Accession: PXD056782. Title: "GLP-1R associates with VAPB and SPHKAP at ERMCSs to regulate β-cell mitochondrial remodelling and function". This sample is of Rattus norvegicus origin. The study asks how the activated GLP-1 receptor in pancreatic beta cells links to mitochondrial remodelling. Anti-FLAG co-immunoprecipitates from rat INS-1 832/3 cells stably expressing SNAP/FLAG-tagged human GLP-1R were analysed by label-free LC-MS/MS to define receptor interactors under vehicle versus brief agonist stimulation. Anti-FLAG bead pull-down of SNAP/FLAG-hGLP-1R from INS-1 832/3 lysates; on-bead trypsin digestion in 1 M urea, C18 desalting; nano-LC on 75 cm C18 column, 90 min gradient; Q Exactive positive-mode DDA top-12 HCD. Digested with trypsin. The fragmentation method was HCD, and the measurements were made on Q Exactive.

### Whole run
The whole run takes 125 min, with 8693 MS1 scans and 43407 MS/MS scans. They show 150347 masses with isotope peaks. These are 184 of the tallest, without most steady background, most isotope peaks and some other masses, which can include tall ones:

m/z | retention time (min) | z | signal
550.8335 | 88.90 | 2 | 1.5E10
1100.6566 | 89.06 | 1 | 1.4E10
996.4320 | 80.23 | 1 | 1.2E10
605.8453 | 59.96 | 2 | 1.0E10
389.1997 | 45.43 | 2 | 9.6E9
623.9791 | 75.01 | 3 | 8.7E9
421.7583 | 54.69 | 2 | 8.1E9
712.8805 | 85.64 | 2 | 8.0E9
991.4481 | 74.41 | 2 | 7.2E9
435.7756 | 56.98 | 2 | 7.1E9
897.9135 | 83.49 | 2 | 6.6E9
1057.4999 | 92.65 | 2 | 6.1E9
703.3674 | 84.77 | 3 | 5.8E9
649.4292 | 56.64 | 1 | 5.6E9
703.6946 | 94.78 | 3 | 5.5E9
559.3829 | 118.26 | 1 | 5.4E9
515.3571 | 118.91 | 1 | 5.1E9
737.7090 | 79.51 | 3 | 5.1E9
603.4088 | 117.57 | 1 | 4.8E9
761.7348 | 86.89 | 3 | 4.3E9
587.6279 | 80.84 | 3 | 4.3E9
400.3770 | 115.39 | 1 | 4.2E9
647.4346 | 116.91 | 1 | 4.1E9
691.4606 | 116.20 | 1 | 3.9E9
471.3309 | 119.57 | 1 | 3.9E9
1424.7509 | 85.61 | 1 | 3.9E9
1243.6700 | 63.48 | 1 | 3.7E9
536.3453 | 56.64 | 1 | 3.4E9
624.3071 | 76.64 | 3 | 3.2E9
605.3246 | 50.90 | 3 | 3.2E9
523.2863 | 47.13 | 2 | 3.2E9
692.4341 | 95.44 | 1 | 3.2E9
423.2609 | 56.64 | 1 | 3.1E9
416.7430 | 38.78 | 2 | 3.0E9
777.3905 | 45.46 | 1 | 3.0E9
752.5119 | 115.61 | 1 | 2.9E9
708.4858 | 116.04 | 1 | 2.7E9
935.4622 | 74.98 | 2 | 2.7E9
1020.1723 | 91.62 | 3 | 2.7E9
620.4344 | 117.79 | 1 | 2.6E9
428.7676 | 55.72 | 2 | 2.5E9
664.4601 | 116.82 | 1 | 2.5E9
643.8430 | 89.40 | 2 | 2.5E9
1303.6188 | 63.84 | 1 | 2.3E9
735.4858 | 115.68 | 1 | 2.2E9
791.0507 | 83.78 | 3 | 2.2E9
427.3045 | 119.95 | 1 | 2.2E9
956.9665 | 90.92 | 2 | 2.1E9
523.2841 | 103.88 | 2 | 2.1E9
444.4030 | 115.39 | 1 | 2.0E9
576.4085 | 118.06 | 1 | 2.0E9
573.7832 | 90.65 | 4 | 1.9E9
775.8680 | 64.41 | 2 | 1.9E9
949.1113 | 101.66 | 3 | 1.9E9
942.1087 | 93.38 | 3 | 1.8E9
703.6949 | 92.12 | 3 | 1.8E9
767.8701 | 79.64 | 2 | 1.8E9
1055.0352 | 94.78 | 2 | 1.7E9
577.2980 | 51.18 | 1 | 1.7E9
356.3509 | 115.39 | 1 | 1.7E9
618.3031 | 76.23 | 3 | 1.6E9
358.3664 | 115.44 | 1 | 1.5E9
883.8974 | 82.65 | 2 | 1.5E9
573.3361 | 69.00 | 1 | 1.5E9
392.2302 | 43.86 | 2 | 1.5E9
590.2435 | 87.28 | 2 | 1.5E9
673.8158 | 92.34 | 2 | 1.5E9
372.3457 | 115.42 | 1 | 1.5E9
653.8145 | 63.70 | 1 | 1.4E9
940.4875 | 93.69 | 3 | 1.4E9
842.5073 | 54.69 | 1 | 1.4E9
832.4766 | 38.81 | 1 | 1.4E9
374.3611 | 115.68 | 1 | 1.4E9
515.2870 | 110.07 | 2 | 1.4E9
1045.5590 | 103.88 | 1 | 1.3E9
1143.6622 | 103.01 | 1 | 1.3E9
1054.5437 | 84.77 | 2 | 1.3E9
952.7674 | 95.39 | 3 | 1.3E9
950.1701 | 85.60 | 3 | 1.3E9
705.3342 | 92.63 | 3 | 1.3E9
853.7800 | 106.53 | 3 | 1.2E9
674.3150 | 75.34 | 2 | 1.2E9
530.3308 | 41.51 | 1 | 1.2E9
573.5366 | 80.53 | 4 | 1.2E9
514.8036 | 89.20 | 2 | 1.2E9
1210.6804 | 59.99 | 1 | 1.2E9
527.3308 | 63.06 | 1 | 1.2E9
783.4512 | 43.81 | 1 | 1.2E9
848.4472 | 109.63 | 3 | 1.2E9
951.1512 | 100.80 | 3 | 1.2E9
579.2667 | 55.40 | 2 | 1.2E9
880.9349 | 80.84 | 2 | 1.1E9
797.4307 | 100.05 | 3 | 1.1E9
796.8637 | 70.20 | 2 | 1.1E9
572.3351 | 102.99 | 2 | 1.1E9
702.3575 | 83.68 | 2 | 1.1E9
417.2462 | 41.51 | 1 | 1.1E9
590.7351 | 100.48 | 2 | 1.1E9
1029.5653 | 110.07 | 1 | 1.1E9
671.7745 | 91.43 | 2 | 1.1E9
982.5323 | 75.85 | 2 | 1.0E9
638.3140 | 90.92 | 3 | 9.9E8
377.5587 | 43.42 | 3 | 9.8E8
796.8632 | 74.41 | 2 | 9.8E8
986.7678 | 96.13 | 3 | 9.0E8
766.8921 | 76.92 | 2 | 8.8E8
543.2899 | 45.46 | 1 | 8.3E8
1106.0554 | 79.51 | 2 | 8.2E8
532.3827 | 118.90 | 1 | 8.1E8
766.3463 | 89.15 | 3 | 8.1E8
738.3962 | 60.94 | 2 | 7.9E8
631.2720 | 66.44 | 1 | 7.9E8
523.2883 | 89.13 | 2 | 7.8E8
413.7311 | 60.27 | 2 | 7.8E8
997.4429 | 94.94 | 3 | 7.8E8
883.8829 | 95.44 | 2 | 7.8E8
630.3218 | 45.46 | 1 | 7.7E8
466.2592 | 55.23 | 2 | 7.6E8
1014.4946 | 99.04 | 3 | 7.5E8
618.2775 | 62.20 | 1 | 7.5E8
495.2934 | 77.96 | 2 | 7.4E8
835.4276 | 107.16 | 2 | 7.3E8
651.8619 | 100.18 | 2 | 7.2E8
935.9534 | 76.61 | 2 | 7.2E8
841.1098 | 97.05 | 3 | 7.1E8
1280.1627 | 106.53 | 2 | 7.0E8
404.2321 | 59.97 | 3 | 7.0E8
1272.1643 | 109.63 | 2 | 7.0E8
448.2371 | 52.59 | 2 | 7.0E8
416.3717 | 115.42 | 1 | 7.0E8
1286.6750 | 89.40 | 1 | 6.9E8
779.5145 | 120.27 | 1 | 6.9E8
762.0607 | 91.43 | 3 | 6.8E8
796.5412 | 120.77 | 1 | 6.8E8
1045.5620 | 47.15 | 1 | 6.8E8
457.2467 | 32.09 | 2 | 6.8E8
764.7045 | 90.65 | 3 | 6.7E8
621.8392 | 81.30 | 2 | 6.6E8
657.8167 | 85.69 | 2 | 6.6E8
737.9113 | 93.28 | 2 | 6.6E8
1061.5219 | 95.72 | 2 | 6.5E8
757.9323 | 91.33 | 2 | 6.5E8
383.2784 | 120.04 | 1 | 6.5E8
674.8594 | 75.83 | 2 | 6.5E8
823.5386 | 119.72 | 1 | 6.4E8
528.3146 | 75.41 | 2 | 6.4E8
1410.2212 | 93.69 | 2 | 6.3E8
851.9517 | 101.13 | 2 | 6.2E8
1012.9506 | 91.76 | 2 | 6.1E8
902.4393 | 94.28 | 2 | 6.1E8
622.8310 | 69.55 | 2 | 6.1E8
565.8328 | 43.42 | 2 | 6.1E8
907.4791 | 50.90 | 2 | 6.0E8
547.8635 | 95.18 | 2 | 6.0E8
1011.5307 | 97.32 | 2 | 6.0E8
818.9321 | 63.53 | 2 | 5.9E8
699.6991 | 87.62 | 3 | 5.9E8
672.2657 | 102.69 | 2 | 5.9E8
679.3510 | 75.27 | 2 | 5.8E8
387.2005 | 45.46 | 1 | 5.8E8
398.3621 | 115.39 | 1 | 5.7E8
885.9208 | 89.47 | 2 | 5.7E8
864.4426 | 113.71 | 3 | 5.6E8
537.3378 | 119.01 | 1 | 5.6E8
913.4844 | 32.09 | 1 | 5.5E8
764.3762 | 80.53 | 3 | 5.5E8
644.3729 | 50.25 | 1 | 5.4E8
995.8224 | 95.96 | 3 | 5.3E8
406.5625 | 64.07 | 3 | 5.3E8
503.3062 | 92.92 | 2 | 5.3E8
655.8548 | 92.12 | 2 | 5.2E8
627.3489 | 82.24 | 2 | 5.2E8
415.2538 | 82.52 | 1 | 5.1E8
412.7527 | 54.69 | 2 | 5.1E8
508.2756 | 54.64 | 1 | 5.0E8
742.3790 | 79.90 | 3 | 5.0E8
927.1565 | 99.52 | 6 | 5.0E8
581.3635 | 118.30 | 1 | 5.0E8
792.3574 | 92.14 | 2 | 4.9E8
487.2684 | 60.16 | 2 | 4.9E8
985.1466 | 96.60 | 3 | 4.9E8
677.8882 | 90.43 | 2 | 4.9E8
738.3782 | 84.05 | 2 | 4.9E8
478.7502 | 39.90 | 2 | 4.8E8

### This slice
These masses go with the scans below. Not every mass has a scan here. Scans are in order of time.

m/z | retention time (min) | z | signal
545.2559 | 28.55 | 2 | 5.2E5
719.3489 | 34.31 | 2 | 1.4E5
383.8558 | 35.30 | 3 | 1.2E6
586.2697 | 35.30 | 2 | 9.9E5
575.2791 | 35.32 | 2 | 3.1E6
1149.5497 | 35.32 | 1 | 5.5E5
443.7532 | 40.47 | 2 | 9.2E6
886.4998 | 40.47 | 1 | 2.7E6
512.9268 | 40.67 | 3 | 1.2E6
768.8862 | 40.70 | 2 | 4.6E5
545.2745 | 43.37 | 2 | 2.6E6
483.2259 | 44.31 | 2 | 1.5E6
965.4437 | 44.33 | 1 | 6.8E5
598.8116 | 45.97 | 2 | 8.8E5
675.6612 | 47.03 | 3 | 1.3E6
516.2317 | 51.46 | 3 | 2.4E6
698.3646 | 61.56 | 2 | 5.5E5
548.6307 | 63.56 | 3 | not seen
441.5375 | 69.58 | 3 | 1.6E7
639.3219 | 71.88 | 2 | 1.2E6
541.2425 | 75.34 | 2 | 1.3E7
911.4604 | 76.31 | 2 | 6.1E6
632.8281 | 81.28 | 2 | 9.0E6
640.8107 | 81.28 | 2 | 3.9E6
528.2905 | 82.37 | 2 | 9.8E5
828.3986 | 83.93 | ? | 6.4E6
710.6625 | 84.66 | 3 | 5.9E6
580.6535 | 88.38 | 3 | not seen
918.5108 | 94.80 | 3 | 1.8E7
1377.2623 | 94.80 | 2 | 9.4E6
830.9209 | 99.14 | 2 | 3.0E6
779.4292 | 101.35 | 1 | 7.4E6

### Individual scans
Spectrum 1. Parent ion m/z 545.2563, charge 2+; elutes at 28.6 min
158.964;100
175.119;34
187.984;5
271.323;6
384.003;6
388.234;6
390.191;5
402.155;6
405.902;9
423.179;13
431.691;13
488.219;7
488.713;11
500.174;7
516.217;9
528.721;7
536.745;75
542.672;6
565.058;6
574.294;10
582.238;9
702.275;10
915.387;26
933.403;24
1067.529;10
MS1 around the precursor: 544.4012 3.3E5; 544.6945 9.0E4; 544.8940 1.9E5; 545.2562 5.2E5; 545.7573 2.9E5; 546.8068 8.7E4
Identified fragments: y1 +R 175.12, y3 +VN 388.23, y5 +GE 574.29, y7^2+ +HE[+21.9819] 431.69, y8^2+ +N 488.71, b4 516.22, b6 +GE 702.28, b8 +VN 915.39, y7-NH3^2+ 423.18, a4 488.22, prec-NH3^2+ 536.75
Best match: INHEGEVNR with a sodium ion in place of a proton (+21.982 Da) (unlocalised) (90%)

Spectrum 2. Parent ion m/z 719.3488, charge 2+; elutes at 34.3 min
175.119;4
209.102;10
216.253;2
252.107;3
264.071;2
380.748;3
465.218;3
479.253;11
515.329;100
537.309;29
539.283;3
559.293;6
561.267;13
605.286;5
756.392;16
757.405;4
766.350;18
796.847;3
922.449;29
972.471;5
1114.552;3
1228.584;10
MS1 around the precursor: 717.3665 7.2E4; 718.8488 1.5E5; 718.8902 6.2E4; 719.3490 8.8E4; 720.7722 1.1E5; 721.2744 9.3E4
Identified fragments: y1 +R 175.12, y8 756.39, y10 +SE 972.47, y12 +AA 1114.55, y13 +N 1228.58, b2 +AH 209.10, b5 +NAA 465.22
Best match: AHNAASEPAGGVAER selected as M+1 (90%)

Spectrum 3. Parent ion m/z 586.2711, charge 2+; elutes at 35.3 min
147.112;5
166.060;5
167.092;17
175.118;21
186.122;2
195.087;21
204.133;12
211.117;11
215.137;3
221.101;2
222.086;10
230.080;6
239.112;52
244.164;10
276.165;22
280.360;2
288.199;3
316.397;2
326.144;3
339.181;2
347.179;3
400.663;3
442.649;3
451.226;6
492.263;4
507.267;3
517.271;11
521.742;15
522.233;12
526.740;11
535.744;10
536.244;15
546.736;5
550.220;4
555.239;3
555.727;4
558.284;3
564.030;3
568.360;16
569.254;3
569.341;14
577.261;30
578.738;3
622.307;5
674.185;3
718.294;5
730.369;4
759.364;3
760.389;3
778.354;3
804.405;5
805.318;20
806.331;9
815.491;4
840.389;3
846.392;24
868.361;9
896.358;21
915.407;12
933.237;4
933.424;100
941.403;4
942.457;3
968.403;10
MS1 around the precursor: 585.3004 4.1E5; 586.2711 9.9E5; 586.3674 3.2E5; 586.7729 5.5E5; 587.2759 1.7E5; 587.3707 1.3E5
Identified fragments: y1 +K 147.11, y2 +G 204.13, y8 846.39, y9 +S 933.42, y10^2+ +H 535.74, b2 +TH 239.11, b3 +S 326.14, b9 968.40, y2-H2O 186.12, y9-H2O 915.41, y10-H2O^2+ 526.74, b2-H2O 221.10, a2 211.12, prec-H2O^2+ 577.26, int. IT 215.14
Best match: THSGGITYEGK, carrying a sodium ion in place of a proton (+21.982 Da) at an undetermined site (90%)

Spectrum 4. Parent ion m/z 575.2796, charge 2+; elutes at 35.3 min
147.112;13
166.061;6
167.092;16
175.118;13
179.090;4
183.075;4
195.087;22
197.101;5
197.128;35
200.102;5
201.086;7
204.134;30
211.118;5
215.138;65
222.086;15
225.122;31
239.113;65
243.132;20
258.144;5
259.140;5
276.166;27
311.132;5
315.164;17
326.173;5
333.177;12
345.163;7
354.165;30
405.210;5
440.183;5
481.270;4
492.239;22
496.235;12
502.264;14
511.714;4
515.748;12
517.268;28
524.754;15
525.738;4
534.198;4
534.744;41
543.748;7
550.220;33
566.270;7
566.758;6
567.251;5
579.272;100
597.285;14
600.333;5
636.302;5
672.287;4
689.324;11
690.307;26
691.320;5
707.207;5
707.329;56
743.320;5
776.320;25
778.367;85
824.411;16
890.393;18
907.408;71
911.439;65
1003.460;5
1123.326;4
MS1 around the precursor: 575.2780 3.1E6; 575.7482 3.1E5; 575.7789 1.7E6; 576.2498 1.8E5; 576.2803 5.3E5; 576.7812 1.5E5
Against scan 3, the neutral mass is about 21.98 Da lighter. Shared peaks include scan 3's b2, y1 and y2. Moved by the same mass, divided by the ion's charge: that scan's y8 to 824.41, y9 to 911.44, y10^2+ to 524.75.
Identified fragments: y1 +K 147.11, y2 +G 204.13, y3 +E 333.18, y4 +Y 496.24, y5 +T 597.29, y8 +GGI 824.41, y9 +S 911.44, y10^2+ +H 524.75, b2 +TH 239.11, b5 +SGG 440.18, y3-H2O 315.16, y5-H2O 579.27, y10-H2O^2+ 515.75, b7-H2O 636.30, a2 211.12, prec-H2O^2+ 566.27, prec-NH3^2+ 566.76
Best match: THSGGITYEGK (99%)

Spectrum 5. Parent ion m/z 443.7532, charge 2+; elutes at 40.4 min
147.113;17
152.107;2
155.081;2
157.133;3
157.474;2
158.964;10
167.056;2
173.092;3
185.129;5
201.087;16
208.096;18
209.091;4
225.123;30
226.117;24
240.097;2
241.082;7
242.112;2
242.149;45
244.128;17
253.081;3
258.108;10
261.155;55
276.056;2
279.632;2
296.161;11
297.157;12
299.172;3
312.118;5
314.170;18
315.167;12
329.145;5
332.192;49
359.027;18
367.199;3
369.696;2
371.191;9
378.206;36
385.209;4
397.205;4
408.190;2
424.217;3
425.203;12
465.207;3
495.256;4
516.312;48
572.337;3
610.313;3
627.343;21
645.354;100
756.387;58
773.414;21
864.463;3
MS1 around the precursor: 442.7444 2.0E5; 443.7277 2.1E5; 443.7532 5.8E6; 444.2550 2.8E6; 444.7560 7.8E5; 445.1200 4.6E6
Identified fragments: y1 +K 147.11, y2 +N 261.16, y3 +A 332.19, y5 +AL 516.31, y6 +E 645.35, y7 +Q 773.41, b2 +LQ 242.15, b3 +E 371.19, y2-NH3 244.13, y3-NH3 315.17, y6-H2O 627.34, y7-NH3 756.39, y7-H2O^2+ 378.21, b2-NH3 225.12, b4-H2O 424.22, b4-NH3 425.20, int. AL-CO 157.13, int. EA-CO 173.09, int. AL 185.13, int. EA 201.09, int. QE-H2O 240.10, int. QE 258.11, int. EAL-H2O 296.16, int. LAN 299.17, int. EAL 314.17, int. QEA 329.15, int. EALA 385.21
Best match: LQEALANK (99%)

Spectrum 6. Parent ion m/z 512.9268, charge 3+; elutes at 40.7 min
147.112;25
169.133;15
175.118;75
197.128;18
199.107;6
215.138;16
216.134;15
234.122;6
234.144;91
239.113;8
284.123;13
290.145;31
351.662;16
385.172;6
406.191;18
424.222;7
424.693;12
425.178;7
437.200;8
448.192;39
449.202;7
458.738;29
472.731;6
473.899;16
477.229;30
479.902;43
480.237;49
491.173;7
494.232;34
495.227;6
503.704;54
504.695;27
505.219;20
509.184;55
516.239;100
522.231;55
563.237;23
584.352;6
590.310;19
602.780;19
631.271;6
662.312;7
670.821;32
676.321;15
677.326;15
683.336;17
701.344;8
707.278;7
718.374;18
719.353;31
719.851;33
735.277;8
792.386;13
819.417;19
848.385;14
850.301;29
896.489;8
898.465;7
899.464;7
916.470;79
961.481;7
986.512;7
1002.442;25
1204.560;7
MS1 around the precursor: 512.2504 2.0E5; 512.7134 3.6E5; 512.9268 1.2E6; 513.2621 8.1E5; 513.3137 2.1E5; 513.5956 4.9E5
Identified fragments: y1 +K 147.11, y2 +S 234.14, y4 +GD 406.19, y5 +A 477.23, y6 +L 590.31, y7 +Q 718.37, y8 +T 819.42, y9 +P 916.47, y9^2+ 458.74, y13^2+ 670.82, y14^2+ +P 719.35, y14^3+ 479.90, b2 +VP 197.13, y2-H2O 216.13, y7-NH3 701.34, y9-H2O 898.47, y13-NH3^2+ 662.31, a2 169.13, int. PGE 284.12, int. PGET 385.17, int. GETH 425.18, int. PGETH 522.23, y14^3+ isotope 480.24, y14^2+ isotope 719.85, y9-H2O isotope 899.46
Best match: VPGETHPTQLAGDSK (99%)

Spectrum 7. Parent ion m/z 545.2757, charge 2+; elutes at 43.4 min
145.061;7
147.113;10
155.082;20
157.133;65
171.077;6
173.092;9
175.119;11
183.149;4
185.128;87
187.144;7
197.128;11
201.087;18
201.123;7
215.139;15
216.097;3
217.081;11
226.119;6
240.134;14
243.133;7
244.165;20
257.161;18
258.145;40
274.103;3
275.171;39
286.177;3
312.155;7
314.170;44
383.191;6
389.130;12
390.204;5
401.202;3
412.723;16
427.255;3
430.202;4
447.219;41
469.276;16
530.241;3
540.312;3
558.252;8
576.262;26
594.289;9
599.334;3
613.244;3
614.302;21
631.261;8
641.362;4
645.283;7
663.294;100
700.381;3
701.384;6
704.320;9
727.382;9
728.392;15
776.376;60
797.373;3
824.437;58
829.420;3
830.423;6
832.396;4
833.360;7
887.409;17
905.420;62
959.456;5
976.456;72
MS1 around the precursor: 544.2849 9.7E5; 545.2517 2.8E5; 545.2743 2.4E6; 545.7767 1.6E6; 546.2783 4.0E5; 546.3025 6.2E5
Identified fragments: y1 +K 147.11, y2 +Q 275.17, y4 +GD 447.22, y5 +E 576.26, y6 +S 663.29, y7 +L 776.38, y8 +E 905.42, y9 +A 976.46, b2 +IA 185.13, b3 +E 314.17, b4 +L 427.26, y2-H2O 257.16, y2-NH3 258.15, y5-H2O 558.25, y6-H2O 645.28, y8-H2O 887.41, b8-H2O 797.37, a2 157.13, a3 286.18, int. AE-CO 173.09, int. AE 201.09, int. LS 201.12, int. EL-CO 215.14, int. SE 217.08, int. EL 243.13, int. SEG 274.10, int. SEGD 389.13, int. AELS 401.20
Best match: IAELSEGDQK (99%)

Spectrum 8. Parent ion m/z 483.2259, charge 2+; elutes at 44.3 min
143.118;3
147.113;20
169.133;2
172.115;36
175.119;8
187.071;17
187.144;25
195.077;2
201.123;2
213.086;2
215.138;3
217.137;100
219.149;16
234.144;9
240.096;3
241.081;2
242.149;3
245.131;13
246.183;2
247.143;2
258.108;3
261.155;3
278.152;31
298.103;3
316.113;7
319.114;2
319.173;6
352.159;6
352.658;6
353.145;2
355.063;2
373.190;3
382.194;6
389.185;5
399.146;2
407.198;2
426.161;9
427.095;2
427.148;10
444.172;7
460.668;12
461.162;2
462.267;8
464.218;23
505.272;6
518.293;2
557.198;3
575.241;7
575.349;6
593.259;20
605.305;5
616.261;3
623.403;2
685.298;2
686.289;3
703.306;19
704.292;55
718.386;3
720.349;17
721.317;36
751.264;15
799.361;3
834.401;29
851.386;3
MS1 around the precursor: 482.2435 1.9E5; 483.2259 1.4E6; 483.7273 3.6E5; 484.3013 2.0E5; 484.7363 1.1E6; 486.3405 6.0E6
Identified fragments: y1 +K 147.11, y2 +M 278.15, y3 +E 407.20, y4 +G 464.22, y5 +E 593.26, y6 +Q 721.32, y7 +L 834.40, b2 +ML 245.13, b3 +Q 373.19, y3-H2O 389.19, y6-H2O 703.31, y6-NH3 704.29, y6-H2O^2+ 352.16, a2 217.14, int. EG 187.07, int. QE-H2O 240.10, int. LQ 242.15, int. QE 258.11, int. EGE-H2O 298.10, int. EGE 316.11, int. QEGE 444.17
Best match: MLQEGEMK (99%)

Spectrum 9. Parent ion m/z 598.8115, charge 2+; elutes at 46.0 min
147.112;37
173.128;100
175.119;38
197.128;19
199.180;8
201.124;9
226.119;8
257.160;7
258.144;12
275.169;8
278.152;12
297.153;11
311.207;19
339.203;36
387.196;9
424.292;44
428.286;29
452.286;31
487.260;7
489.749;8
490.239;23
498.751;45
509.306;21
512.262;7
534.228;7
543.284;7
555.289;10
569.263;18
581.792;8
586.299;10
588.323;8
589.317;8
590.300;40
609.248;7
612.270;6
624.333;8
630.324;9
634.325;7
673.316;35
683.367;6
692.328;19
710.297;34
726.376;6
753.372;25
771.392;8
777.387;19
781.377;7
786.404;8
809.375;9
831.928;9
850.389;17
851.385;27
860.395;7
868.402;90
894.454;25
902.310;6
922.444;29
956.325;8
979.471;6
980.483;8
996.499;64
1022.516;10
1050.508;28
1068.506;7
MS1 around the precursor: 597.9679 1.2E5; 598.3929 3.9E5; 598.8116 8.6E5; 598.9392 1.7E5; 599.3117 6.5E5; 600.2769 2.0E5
Identified fragments: y1 +K 147.11, y2 +Q 275.17, y5 +D[+21.9819]VL 624.33, y6 +E 753.37, y7 +D 868.40, y8 +K 996.50, y8^2+ 498.75, y9^2+ +L 555.29, b2 +SL 201.12, b6 710.30, b7 +V 809.38, b8 +L 922.44, b9 +Q 1050.51, y2-H2O 257.16, y2-NH3 258.14, y7-H2O 850.39, y7-NH3 851.39, y8-NH3 979.47, y8-H2O^2+ 489.75, y8-NH3^2+ 490.24, b3-H2O 311.21, a2 173.13, a8 894.45, a9 1022.52, prec-NH3^2+ 590.30, y8-NH3 isotope 980.48
Best match: SLKDEDVLQK with a sodium ion in place of a proton (+21.982 Da); the site is not settled (90%)

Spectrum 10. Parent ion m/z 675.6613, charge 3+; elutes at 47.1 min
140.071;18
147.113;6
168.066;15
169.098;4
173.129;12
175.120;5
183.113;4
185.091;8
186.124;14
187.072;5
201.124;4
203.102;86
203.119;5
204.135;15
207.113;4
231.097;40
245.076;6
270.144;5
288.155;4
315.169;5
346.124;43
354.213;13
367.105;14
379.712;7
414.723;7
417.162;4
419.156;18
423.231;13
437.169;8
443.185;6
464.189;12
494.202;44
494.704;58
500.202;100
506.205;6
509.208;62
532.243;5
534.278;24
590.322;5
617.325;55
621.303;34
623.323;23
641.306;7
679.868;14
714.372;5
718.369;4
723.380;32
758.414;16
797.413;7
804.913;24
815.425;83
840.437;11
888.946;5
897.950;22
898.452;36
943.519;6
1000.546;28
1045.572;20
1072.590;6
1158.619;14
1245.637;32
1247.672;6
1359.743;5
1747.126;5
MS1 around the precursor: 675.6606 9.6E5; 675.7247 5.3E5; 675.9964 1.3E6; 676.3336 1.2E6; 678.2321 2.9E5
Identified fragments: y1 +K 147.11, y2 +G 204.14, y6 617.33, y7 +T 718.37, y8 +P 815.43, y9 +K 943.52, y10 +G 1000.55, y12 +SA 1158.62, y13 +S 1245.64, y13^2+ 623.32, y14^2+ +I 679.87, y15^2+ +S 723.38, y16^2+ +Y 804.91, y17^2+ +A 840.44, y18^2+ +D 897.95, b2 +TE 231.10, b3 +D 346.12, b4 +A 417.16, y2-H2O 186.12, y3-NH3 315.17, y8-H2O 797.41, y15-H2O^2+ 714.37, y18-H2O^2+ 888.95, a2 203.10, int. SI-CO 173.13, int. SI-H2O 183.11, int. PS 185.09, int. DA 187.07, int. SI 201.12, int. ED 245.08, int. SIS-H2O 270.14, int. SIS 288.16, int. AGKP 354.21, int. DAYS 437.17, y18^2+ isotope 898.45
Best match: TEDAYSISSAGKPTPSTQGK (99%)

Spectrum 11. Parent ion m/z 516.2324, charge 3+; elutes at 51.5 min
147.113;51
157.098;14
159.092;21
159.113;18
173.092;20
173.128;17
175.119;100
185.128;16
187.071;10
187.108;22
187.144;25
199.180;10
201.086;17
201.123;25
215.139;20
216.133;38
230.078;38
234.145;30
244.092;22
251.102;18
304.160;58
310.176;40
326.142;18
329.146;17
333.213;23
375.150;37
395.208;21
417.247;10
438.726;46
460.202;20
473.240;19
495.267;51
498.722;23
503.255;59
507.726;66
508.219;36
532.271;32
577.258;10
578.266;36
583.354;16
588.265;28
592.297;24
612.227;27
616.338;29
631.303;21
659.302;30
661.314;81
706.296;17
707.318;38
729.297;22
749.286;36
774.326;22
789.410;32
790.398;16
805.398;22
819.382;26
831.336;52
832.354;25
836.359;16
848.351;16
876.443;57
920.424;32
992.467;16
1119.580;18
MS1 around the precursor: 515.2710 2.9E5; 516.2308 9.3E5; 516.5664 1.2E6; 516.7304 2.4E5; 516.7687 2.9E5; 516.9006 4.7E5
Identified fragments: y1 +K 147.11, y2 +Y 310.18, y3 +Y 473.24, y4 +D 588.27, y5 +A 659.30, y6 +D 774.33, b2 +SK 216.13, immonium W 159.09
Best match: SKWDQAGDADYYK (99%)

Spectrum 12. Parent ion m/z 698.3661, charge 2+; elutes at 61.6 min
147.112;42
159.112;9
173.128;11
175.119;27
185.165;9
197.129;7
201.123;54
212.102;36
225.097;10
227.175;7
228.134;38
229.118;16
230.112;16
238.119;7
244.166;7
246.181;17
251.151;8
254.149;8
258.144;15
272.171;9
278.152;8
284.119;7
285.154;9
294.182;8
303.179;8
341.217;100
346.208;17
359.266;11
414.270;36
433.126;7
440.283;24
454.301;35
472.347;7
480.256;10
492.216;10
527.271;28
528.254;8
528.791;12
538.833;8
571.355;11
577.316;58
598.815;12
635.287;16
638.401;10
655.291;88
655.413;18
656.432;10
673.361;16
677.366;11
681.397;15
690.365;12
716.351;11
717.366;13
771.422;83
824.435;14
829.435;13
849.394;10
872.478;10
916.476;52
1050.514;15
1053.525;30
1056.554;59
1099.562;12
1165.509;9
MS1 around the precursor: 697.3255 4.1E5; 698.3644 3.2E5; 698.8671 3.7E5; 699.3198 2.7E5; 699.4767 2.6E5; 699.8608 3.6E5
Identified fragments: y1 +K 147.11, y3 +AQ 346.21, y7 716.35, y8 +L 829.44, y9 +S 916.48, y10 +H 1053.53, y10^2+ 527.27, b2 +[+43.0058]-SV 230.11, b4 +IH 480.26, b8 824.44, b10 +PE 1050.51, y2-NH3 258.14, b2-H2O 212.10
Best match: [+43.0058]-SVIHSLGSPEAQK (75%)

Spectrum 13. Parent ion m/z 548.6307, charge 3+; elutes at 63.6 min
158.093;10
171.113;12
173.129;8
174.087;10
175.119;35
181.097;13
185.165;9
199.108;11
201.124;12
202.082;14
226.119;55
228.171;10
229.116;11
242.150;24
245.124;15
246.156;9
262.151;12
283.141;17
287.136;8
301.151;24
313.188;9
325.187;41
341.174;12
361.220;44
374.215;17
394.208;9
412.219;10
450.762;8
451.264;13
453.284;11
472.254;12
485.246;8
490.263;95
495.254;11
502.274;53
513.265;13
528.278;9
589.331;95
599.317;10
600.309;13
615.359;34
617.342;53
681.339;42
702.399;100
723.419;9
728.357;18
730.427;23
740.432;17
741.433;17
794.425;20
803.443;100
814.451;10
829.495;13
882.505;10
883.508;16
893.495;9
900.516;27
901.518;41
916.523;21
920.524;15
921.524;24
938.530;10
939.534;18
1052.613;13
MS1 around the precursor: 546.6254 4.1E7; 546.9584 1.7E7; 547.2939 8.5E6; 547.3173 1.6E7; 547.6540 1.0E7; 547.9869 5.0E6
Identified fragments: y1 +R 175.12, y2 +A 246.16, y3 +Q 374.22, y4 +Q 502.27, y5 +L 615.36, y7 +TS 803.44, y8 +I 916.52, b2 +LQ 242.15, b3 +A 313.19, b5 +SQ 528.28, b6 +A 599.32, b7 +E 728.36, y1-NH3 158.09, y4-NH3 485.25, int. QAS 287.14
Best match: LQASQAEITSLQQAR (99%)
Apparently also in the isolation window: KVPQVSTPTLVEVSR (3+), giving b2 228.17, y2 262.15, y3 361.22, b4 453.28, y4 490.26, y5 589.33, b7 740.43, y8 900.52, b9 938.53

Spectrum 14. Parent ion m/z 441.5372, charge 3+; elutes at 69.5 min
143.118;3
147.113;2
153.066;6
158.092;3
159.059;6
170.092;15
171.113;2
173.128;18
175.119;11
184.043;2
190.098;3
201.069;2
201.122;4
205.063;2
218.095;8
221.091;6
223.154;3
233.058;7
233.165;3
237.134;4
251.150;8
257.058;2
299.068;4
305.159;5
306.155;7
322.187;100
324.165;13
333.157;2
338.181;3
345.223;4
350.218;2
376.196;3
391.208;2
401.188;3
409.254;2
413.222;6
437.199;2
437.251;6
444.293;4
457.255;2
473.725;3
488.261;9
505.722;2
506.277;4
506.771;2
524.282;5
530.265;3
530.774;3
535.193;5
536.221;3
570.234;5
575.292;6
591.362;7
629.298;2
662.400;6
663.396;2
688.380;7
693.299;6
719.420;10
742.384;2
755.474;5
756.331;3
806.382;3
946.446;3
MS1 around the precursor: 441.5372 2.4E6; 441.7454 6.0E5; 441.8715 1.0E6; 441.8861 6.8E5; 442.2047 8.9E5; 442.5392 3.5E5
Identified fragments: nothing assigned
Best match: unidentified

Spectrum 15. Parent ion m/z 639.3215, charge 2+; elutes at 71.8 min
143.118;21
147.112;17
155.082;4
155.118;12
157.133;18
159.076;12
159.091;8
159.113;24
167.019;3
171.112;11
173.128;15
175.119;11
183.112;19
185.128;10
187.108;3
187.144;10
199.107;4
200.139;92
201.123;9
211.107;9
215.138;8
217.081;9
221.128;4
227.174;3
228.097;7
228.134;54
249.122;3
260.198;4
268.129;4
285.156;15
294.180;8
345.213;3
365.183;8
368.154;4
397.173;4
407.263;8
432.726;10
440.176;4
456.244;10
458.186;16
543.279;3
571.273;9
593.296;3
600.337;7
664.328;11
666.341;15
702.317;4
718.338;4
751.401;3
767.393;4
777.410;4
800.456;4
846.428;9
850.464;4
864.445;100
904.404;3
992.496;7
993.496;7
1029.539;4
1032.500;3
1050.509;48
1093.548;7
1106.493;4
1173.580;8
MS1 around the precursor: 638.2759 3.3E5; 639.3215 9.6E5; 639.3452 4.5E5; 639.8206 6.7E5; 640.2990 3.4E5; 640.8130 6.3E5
Identified fragments: y1 +K 147.11, y2 +F 294.18, y3 +L 407.26, y6 +SGD 666.34, y7 +T 767.39, y8 +P 864.45, y8^2+ 432.73, y9 +E 993.50, y10 +G 1050.51, b2 +NL 228.13, b3 +G 285.16, y8-H2O 846.43, y10-H2O 1032.50, b2-NH3 211.11, b3-NH3 268.13, b4-NH3 397.17, a2 200.14, int. LG-CO 143.12, int. LG 171.11, int. PT 199.11, int. PTSGD 458.19, int. PTSGDL 571.27
Best match: NLGEPTSGDLFK (99%)

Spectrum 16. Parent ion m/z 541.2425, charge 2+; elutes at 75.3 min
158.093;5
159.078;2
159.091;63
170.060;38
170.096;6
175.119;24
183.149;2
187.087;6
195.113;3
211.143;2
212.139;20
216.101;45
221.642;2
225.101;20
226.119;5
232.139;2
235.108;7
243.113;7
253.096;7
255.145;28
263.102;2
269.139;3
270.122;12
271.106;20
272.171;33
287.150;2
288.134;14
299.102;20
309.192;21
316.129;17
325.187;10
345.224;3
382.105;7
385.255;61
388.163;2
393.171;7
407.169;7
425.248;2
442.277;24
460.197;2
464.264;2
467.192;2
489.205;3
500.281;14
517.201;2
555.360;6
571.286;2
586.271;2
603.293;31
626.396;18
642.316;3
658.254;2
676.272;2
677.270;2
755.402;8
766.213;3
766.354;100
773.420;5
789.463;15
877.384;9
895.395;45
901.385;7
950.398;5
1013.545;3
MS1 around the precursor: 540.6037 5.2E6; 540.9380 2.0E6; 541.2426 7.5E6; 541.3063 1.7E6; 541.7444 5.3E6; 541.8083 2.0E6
Identified fragments: y1 +R 175.12, y2 +P 272.17, y3 +I 385.26, y4 +D 500.28, y5 +C 603.29, y6 +Y 766.35, y7 +E 895.40, b2 +WE 316.13, y1-NH3 158.09, y2-NH3 255.15, y7-H2O 877.38, a2 288.13, int. IP-CO 183.15, int. IP 211.14, int. YCD 382.11, immonium W 159.09
Best match: WEYCDIPR (99%)

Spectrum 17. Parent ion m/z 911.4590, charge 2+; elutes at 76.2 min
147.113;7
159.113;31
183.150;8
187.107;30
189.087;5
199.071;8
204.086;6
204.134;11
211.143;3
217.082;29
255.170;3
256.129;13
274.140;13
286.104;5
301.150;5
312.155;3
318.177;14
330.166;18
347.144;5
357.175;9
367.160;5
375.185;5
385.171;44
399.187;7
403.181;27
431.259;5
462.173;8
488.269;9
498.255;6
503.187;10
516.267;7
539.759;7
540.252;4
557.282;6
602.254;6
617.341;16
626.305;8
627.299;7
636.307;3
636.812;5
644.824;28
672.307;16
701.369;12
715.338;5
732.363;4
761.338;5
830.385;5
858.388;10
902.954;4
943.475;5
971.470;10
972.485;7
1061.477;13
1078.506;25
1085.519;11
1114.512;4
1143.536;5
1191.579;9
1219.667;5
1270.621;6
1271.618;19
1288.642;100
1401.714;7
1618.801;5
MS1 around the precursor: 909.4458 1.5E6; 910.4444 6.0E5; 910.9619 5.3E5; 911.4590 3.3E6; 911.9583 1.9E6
Identified fragments: y1 +K 147.11, y10 1219.67, b4 503.19, b5 +V 602.25, b6 +L 715.34
Best match: YSHDVLSEQNFQILK selected as M+1 (30%)

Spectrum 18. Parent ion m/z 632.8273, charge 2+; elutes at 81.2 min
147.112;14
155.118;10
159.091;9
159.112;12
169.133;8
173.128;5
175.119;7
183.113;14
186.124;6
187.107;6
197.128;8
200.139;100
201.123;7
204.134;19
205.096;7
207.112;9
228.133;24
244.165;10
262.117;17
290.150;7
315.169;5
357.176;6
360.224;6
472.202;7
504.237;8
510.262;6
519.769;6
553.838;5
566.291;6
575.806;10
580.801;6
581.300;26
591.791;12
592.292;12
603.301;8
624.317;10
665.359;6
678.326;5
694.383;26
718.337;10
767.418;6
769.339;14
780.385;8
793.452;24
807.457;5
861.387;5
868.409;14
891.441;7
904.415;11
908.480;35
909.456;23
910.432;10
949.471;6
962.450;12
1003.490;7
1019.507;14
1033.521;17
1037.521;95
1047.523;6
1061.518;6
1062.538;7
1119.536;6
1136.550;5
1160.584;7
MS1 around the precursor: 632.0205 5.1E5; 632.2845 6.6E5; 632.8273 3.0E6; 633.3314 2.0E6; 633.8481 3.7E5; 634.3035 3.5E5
Identified fragments: nothing assigned
Best match: no reliable match

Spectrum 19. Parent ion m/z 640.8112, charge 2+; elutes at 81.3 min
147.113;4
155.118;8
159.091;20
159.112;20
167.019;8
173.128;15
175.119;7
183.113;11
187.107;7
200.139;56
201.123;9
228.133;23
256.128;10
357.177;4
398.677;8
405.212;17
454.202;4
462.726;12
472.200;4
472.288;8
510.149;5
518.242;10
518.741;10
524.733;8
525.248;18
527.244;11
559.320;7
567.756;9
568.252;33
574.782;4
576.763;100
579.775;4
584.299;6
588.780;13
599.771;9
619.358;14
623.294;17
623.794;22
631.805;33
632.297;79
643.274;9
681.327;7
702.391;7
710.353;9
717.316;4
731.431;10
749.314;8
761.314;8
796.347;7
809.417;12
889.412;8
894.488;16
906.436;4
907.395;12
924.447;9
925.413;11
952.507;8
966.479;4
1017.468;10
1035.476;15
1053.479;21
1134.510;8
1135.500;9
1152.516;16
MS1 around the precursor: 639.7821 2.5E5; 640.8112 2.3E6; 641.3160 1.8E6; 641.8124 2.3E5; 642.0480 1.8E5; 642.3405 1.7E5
Identified fragments: nothing assigned
Best match: no confident match

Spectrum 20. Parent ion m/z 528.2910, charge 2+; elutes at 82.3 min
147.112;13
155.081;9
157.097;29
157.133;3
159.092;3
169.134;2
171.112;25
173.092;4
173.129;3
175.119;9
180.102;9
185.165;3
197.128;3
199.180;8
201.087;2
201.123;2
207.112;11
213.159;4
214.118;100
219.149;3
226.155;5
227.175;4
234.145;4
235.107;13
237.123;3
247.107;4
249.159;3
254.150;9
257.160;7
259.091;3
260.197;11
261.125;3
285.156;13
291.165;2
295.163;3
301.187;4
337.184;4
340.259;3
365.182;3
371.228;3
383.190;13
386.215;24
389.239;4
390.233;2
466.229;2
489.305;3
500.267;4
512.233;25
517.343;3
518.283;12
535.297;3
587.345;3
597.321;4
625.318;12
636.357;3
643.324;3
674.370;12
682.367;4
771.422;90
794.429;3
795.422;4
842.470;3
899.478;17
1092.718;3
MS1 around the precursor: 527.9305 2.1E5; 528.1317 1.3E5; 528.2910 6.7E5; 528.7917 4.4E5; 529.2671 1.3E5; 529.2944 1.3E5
Identified fragments: y1 +K 147.11, y2 +I 260.20, y3 +E 389.24, y4 +E 518.28, y6 +GV 674.37, y7 +P 771.42, y7^2+ 386.22, y9 +GA 899.48, b1 +[+43.0058]-I 157.10, b2 +G 214.12, b3 +A 285.16, y3-H2O 371.23, y4-H2O 500.27, a3 257.16, int. PG 155.08, int. PGV 254.15, int. EE 259.09, int. PGVE 383.19, int. PGVEE 512.23, int. PGVEEI 625.32
Best match: [+43.0058]-IGAPGVEEIK (90%)

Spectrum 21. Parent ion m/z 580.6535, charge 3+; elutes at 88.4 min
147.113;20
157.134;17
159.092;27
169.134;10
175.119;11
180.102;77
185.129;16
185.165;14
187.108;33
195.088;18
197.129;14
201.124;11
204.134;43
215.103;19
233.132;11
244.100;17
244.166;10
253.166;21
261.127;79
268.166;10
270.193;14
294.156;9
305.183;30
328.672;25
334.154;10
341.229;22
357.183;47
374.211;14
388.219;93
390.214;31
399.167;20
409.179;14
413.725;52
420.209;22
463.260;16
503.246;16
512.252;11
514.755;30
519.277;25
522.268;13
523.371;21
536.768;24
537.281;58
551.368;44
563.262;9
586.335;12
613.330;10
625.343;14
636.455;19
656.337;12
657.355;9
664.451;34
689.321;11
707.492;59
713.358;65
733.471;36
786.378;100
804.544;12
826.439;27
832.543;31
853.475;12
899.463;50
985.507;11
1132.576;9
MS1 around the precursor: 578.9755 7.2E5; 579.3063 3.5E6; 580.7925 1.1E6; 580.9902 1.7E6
Identified fragments: y1 +K 147.11, y2 +G 204.13, y3 +T 305.18, y4 +D 420.21, y5 +V 519.28, y6 +H 656.34, y6^2+ 328.67, y7 +G 713.36, y7^2+ 357.18, y8 +L 826.44, y8^2+ 413.73, y9^2+ +V 463.26, b2 +LR 270.19, b3 +A 341.23, b5 +PI 551.37, b6 +I 664.45, y2-NH3 187.11, b2-NH3 253.17, a5 523.37, a6 636.46, int. GHV 294.16
Best match: LRAPIIC[+47.9847]VLGHVDTGK (90%)

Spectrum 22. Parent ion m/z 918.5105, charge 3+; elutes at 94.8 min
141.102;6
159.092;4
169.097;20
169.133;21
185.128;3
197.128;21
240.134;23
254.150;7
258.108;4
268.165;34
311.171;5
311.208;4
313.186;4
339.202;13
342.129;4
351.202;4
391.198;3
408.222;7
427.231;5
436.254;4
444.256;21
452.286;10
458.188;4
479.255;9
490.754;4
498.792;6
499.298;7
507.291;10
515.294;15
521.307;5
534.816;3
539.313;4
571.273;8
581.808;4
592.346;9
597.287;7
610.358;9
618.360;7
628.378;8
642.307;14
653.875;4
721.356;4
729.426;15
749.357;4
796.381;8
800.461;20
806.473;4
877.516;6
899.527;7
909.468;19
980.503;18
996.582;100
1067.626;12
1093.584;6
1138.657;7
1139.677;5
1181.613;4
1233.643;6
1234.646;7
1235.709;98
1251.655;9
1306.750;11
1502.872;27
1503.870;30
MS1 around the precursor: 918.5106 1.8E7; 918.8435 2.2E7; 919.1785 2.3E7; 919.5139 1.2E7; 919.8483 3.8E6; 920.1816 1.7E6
Identified fragments: y4 444.26, y5 +A 515.29, y6 +L 628.38, y7 +T 729.43, y8 +A 800.46, y9 +V 899.53, y10 +P 996.58, y10^2+ 498.79, y11 +A 1067.63, y12 +A 1138.66, y13 +P 1235.71, y13^2+ 618.36, y14 +A 1306.75, y14^2+ 653.88, y16 +PV 1502.87, b2 +LA 185.13, b3 +Q 313.19, b5 +EE 571.27, b6 +A 642.31, b8 +PG 796.38, b9 +L 909.47, b10 +A 980.50, b11 +L 1093.58, b13 +SA 1251.66, y4-NH3 427.23, y6-H2O 610.36, b7-H2O 721.36, b13-H2O 1233.64, int. AP-CO 141.10, int. AP 169.10, int. PV-CO 169.13, int. PV 197.13, int. APA 240.13, int. QE 258.11, int. PGL 268.17, int. APAA 311.17, int. APGL 339.20, int. PVAPA 436.25, int. PGLAL 452.29, int. AQEE 458.19, int. PVAPAA 507.29, y10^2+ isotope 499.30, b13-H2O isotope 1234.65, y16 isotope 1503.87
Best match: LAQEEAPGLALSAPVAPAAPVATLAPATR (99%)

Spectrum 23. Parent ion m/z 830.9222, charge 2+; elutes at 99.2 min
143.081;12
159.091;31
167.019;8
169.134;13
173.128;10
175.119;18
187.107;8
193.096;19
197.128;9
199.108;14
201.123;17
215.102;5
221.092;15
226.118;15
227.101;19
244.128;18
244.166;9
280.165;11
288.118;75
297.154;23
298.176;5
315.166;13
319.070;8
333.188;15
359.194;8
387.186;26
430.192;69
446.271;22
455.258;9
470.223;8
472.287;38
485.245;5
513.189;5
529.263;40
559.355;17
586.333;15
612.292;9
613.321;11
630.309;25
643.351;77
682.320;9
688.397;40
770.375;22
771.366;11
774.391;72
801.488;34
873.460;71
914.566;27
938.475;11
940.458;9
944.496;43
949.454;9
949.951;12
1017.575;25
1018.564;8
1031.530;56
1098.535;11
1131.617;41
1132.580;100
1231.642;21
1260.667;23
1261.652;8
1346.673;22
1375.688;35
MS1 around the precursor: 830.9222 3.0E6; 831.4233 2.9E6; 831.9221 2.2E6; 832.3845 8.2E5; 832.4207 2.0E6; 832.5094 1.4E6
Identified fragments: y1 +R 175.12, y4 +PVT 472.29, y5 +N 586.33, y6 +G 643.35, y7 +M 774.39, y8 +V 873.46, y9 +A 944.50, y10 +S 1031.53, y11 +T 1132.58, y12 +V 1231.64, y13 +D 1346.67, b1 +[+43.0058]-V 143.08, b2 +T 244.13, b3 +A 315.17, b4 +D 430.19, b5 +V 529.26, b6 +T 630.31, y4-NH3 455.26, b2-H2O 226.12, b3-H2O 297.15, int. PV-CO 169.13, int. VT-CO 173.13, int. DV-CO 187.11, int. PV 197.13, int. VT 201.12, int. DV 215.10, int. PVT-H2O 280.17, int. TAD 288.12, int. PVT 298.18, int. VTSA 359.19, int. TADV 387.19
Best match: [+43.0058]-VTADVTSAVMGNPVTR (90%)

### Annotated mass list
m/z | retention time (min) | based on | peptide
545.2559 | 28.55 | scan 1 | INHEGEVNR plus a sodium ion in place of a proton (+21.982 Da), site not determined
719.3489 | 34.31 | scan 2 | AHNAASEPAGGVAER selected as M+1
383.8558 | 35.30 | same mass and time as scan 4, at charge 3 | THSGGITYEGK
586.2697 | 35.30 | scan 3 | THSGGITYEGK with a sodium ion in place of a proton (+21.982 Da); the site is not settled
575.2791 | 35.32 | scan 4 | THSGGITYEGK
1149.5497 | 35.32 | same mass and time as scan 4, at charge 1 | THSGGITYEGK
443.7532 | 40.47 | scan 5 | LQEALANK
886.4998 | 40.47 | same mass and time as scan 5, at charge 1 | LQEALANK
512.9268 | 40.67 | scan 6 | VPGETHPTQLAGDSK
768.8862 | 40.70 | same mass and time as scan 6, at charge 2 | VPGETHPTQLAGDSK
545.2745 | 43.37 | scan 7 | IAELSEGDQK
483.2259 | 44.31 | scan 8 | MLQEGEMK
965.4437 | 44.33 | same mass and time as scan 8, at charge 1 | MLQEGEMK
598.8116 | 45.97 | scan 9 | SLKDEDVLQK with a sodium ion in place of a proton (+21.982 Da) (unlocalised)
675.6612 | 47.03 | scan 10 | TEDAYSISSAGKPTPSTQGK
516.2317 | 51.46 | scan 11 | SKWDQAGDADYYK
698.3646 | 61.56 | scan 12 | [+43.0058]-SVIHSLGSPEAQK (uncertain)
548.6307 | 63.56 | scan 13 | LQASQAEITSLQQAR
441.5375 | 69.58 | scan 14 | unknown
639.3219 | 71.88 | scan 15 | NLGEPTSGDLFK
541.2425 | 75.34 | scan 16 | WEYCDIPR
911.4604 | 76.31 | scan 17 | YSHDVLSEQNFQILK selected as M+1 (only a guess)
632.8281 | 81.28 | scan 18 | unknown
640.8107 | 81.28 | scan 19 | unknown
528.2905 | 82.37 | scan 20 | [+43.0058]-IGAPGVEEIK
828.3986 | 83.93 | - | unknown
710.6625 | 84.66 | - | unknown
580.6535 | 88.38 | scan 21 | LRAPIIC[+47.9847]VLGHVDTGK
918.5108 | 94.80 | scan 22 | LAQEEAPGLALSAPVAPAAPVATLAPATR
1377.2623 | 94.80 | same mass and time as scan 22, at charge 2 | LAQEEAPGLALSAPVAPAAPVATLAPATR
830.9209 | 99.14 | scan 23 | [+43.0058]-VTADVTSAVMGNPVTR
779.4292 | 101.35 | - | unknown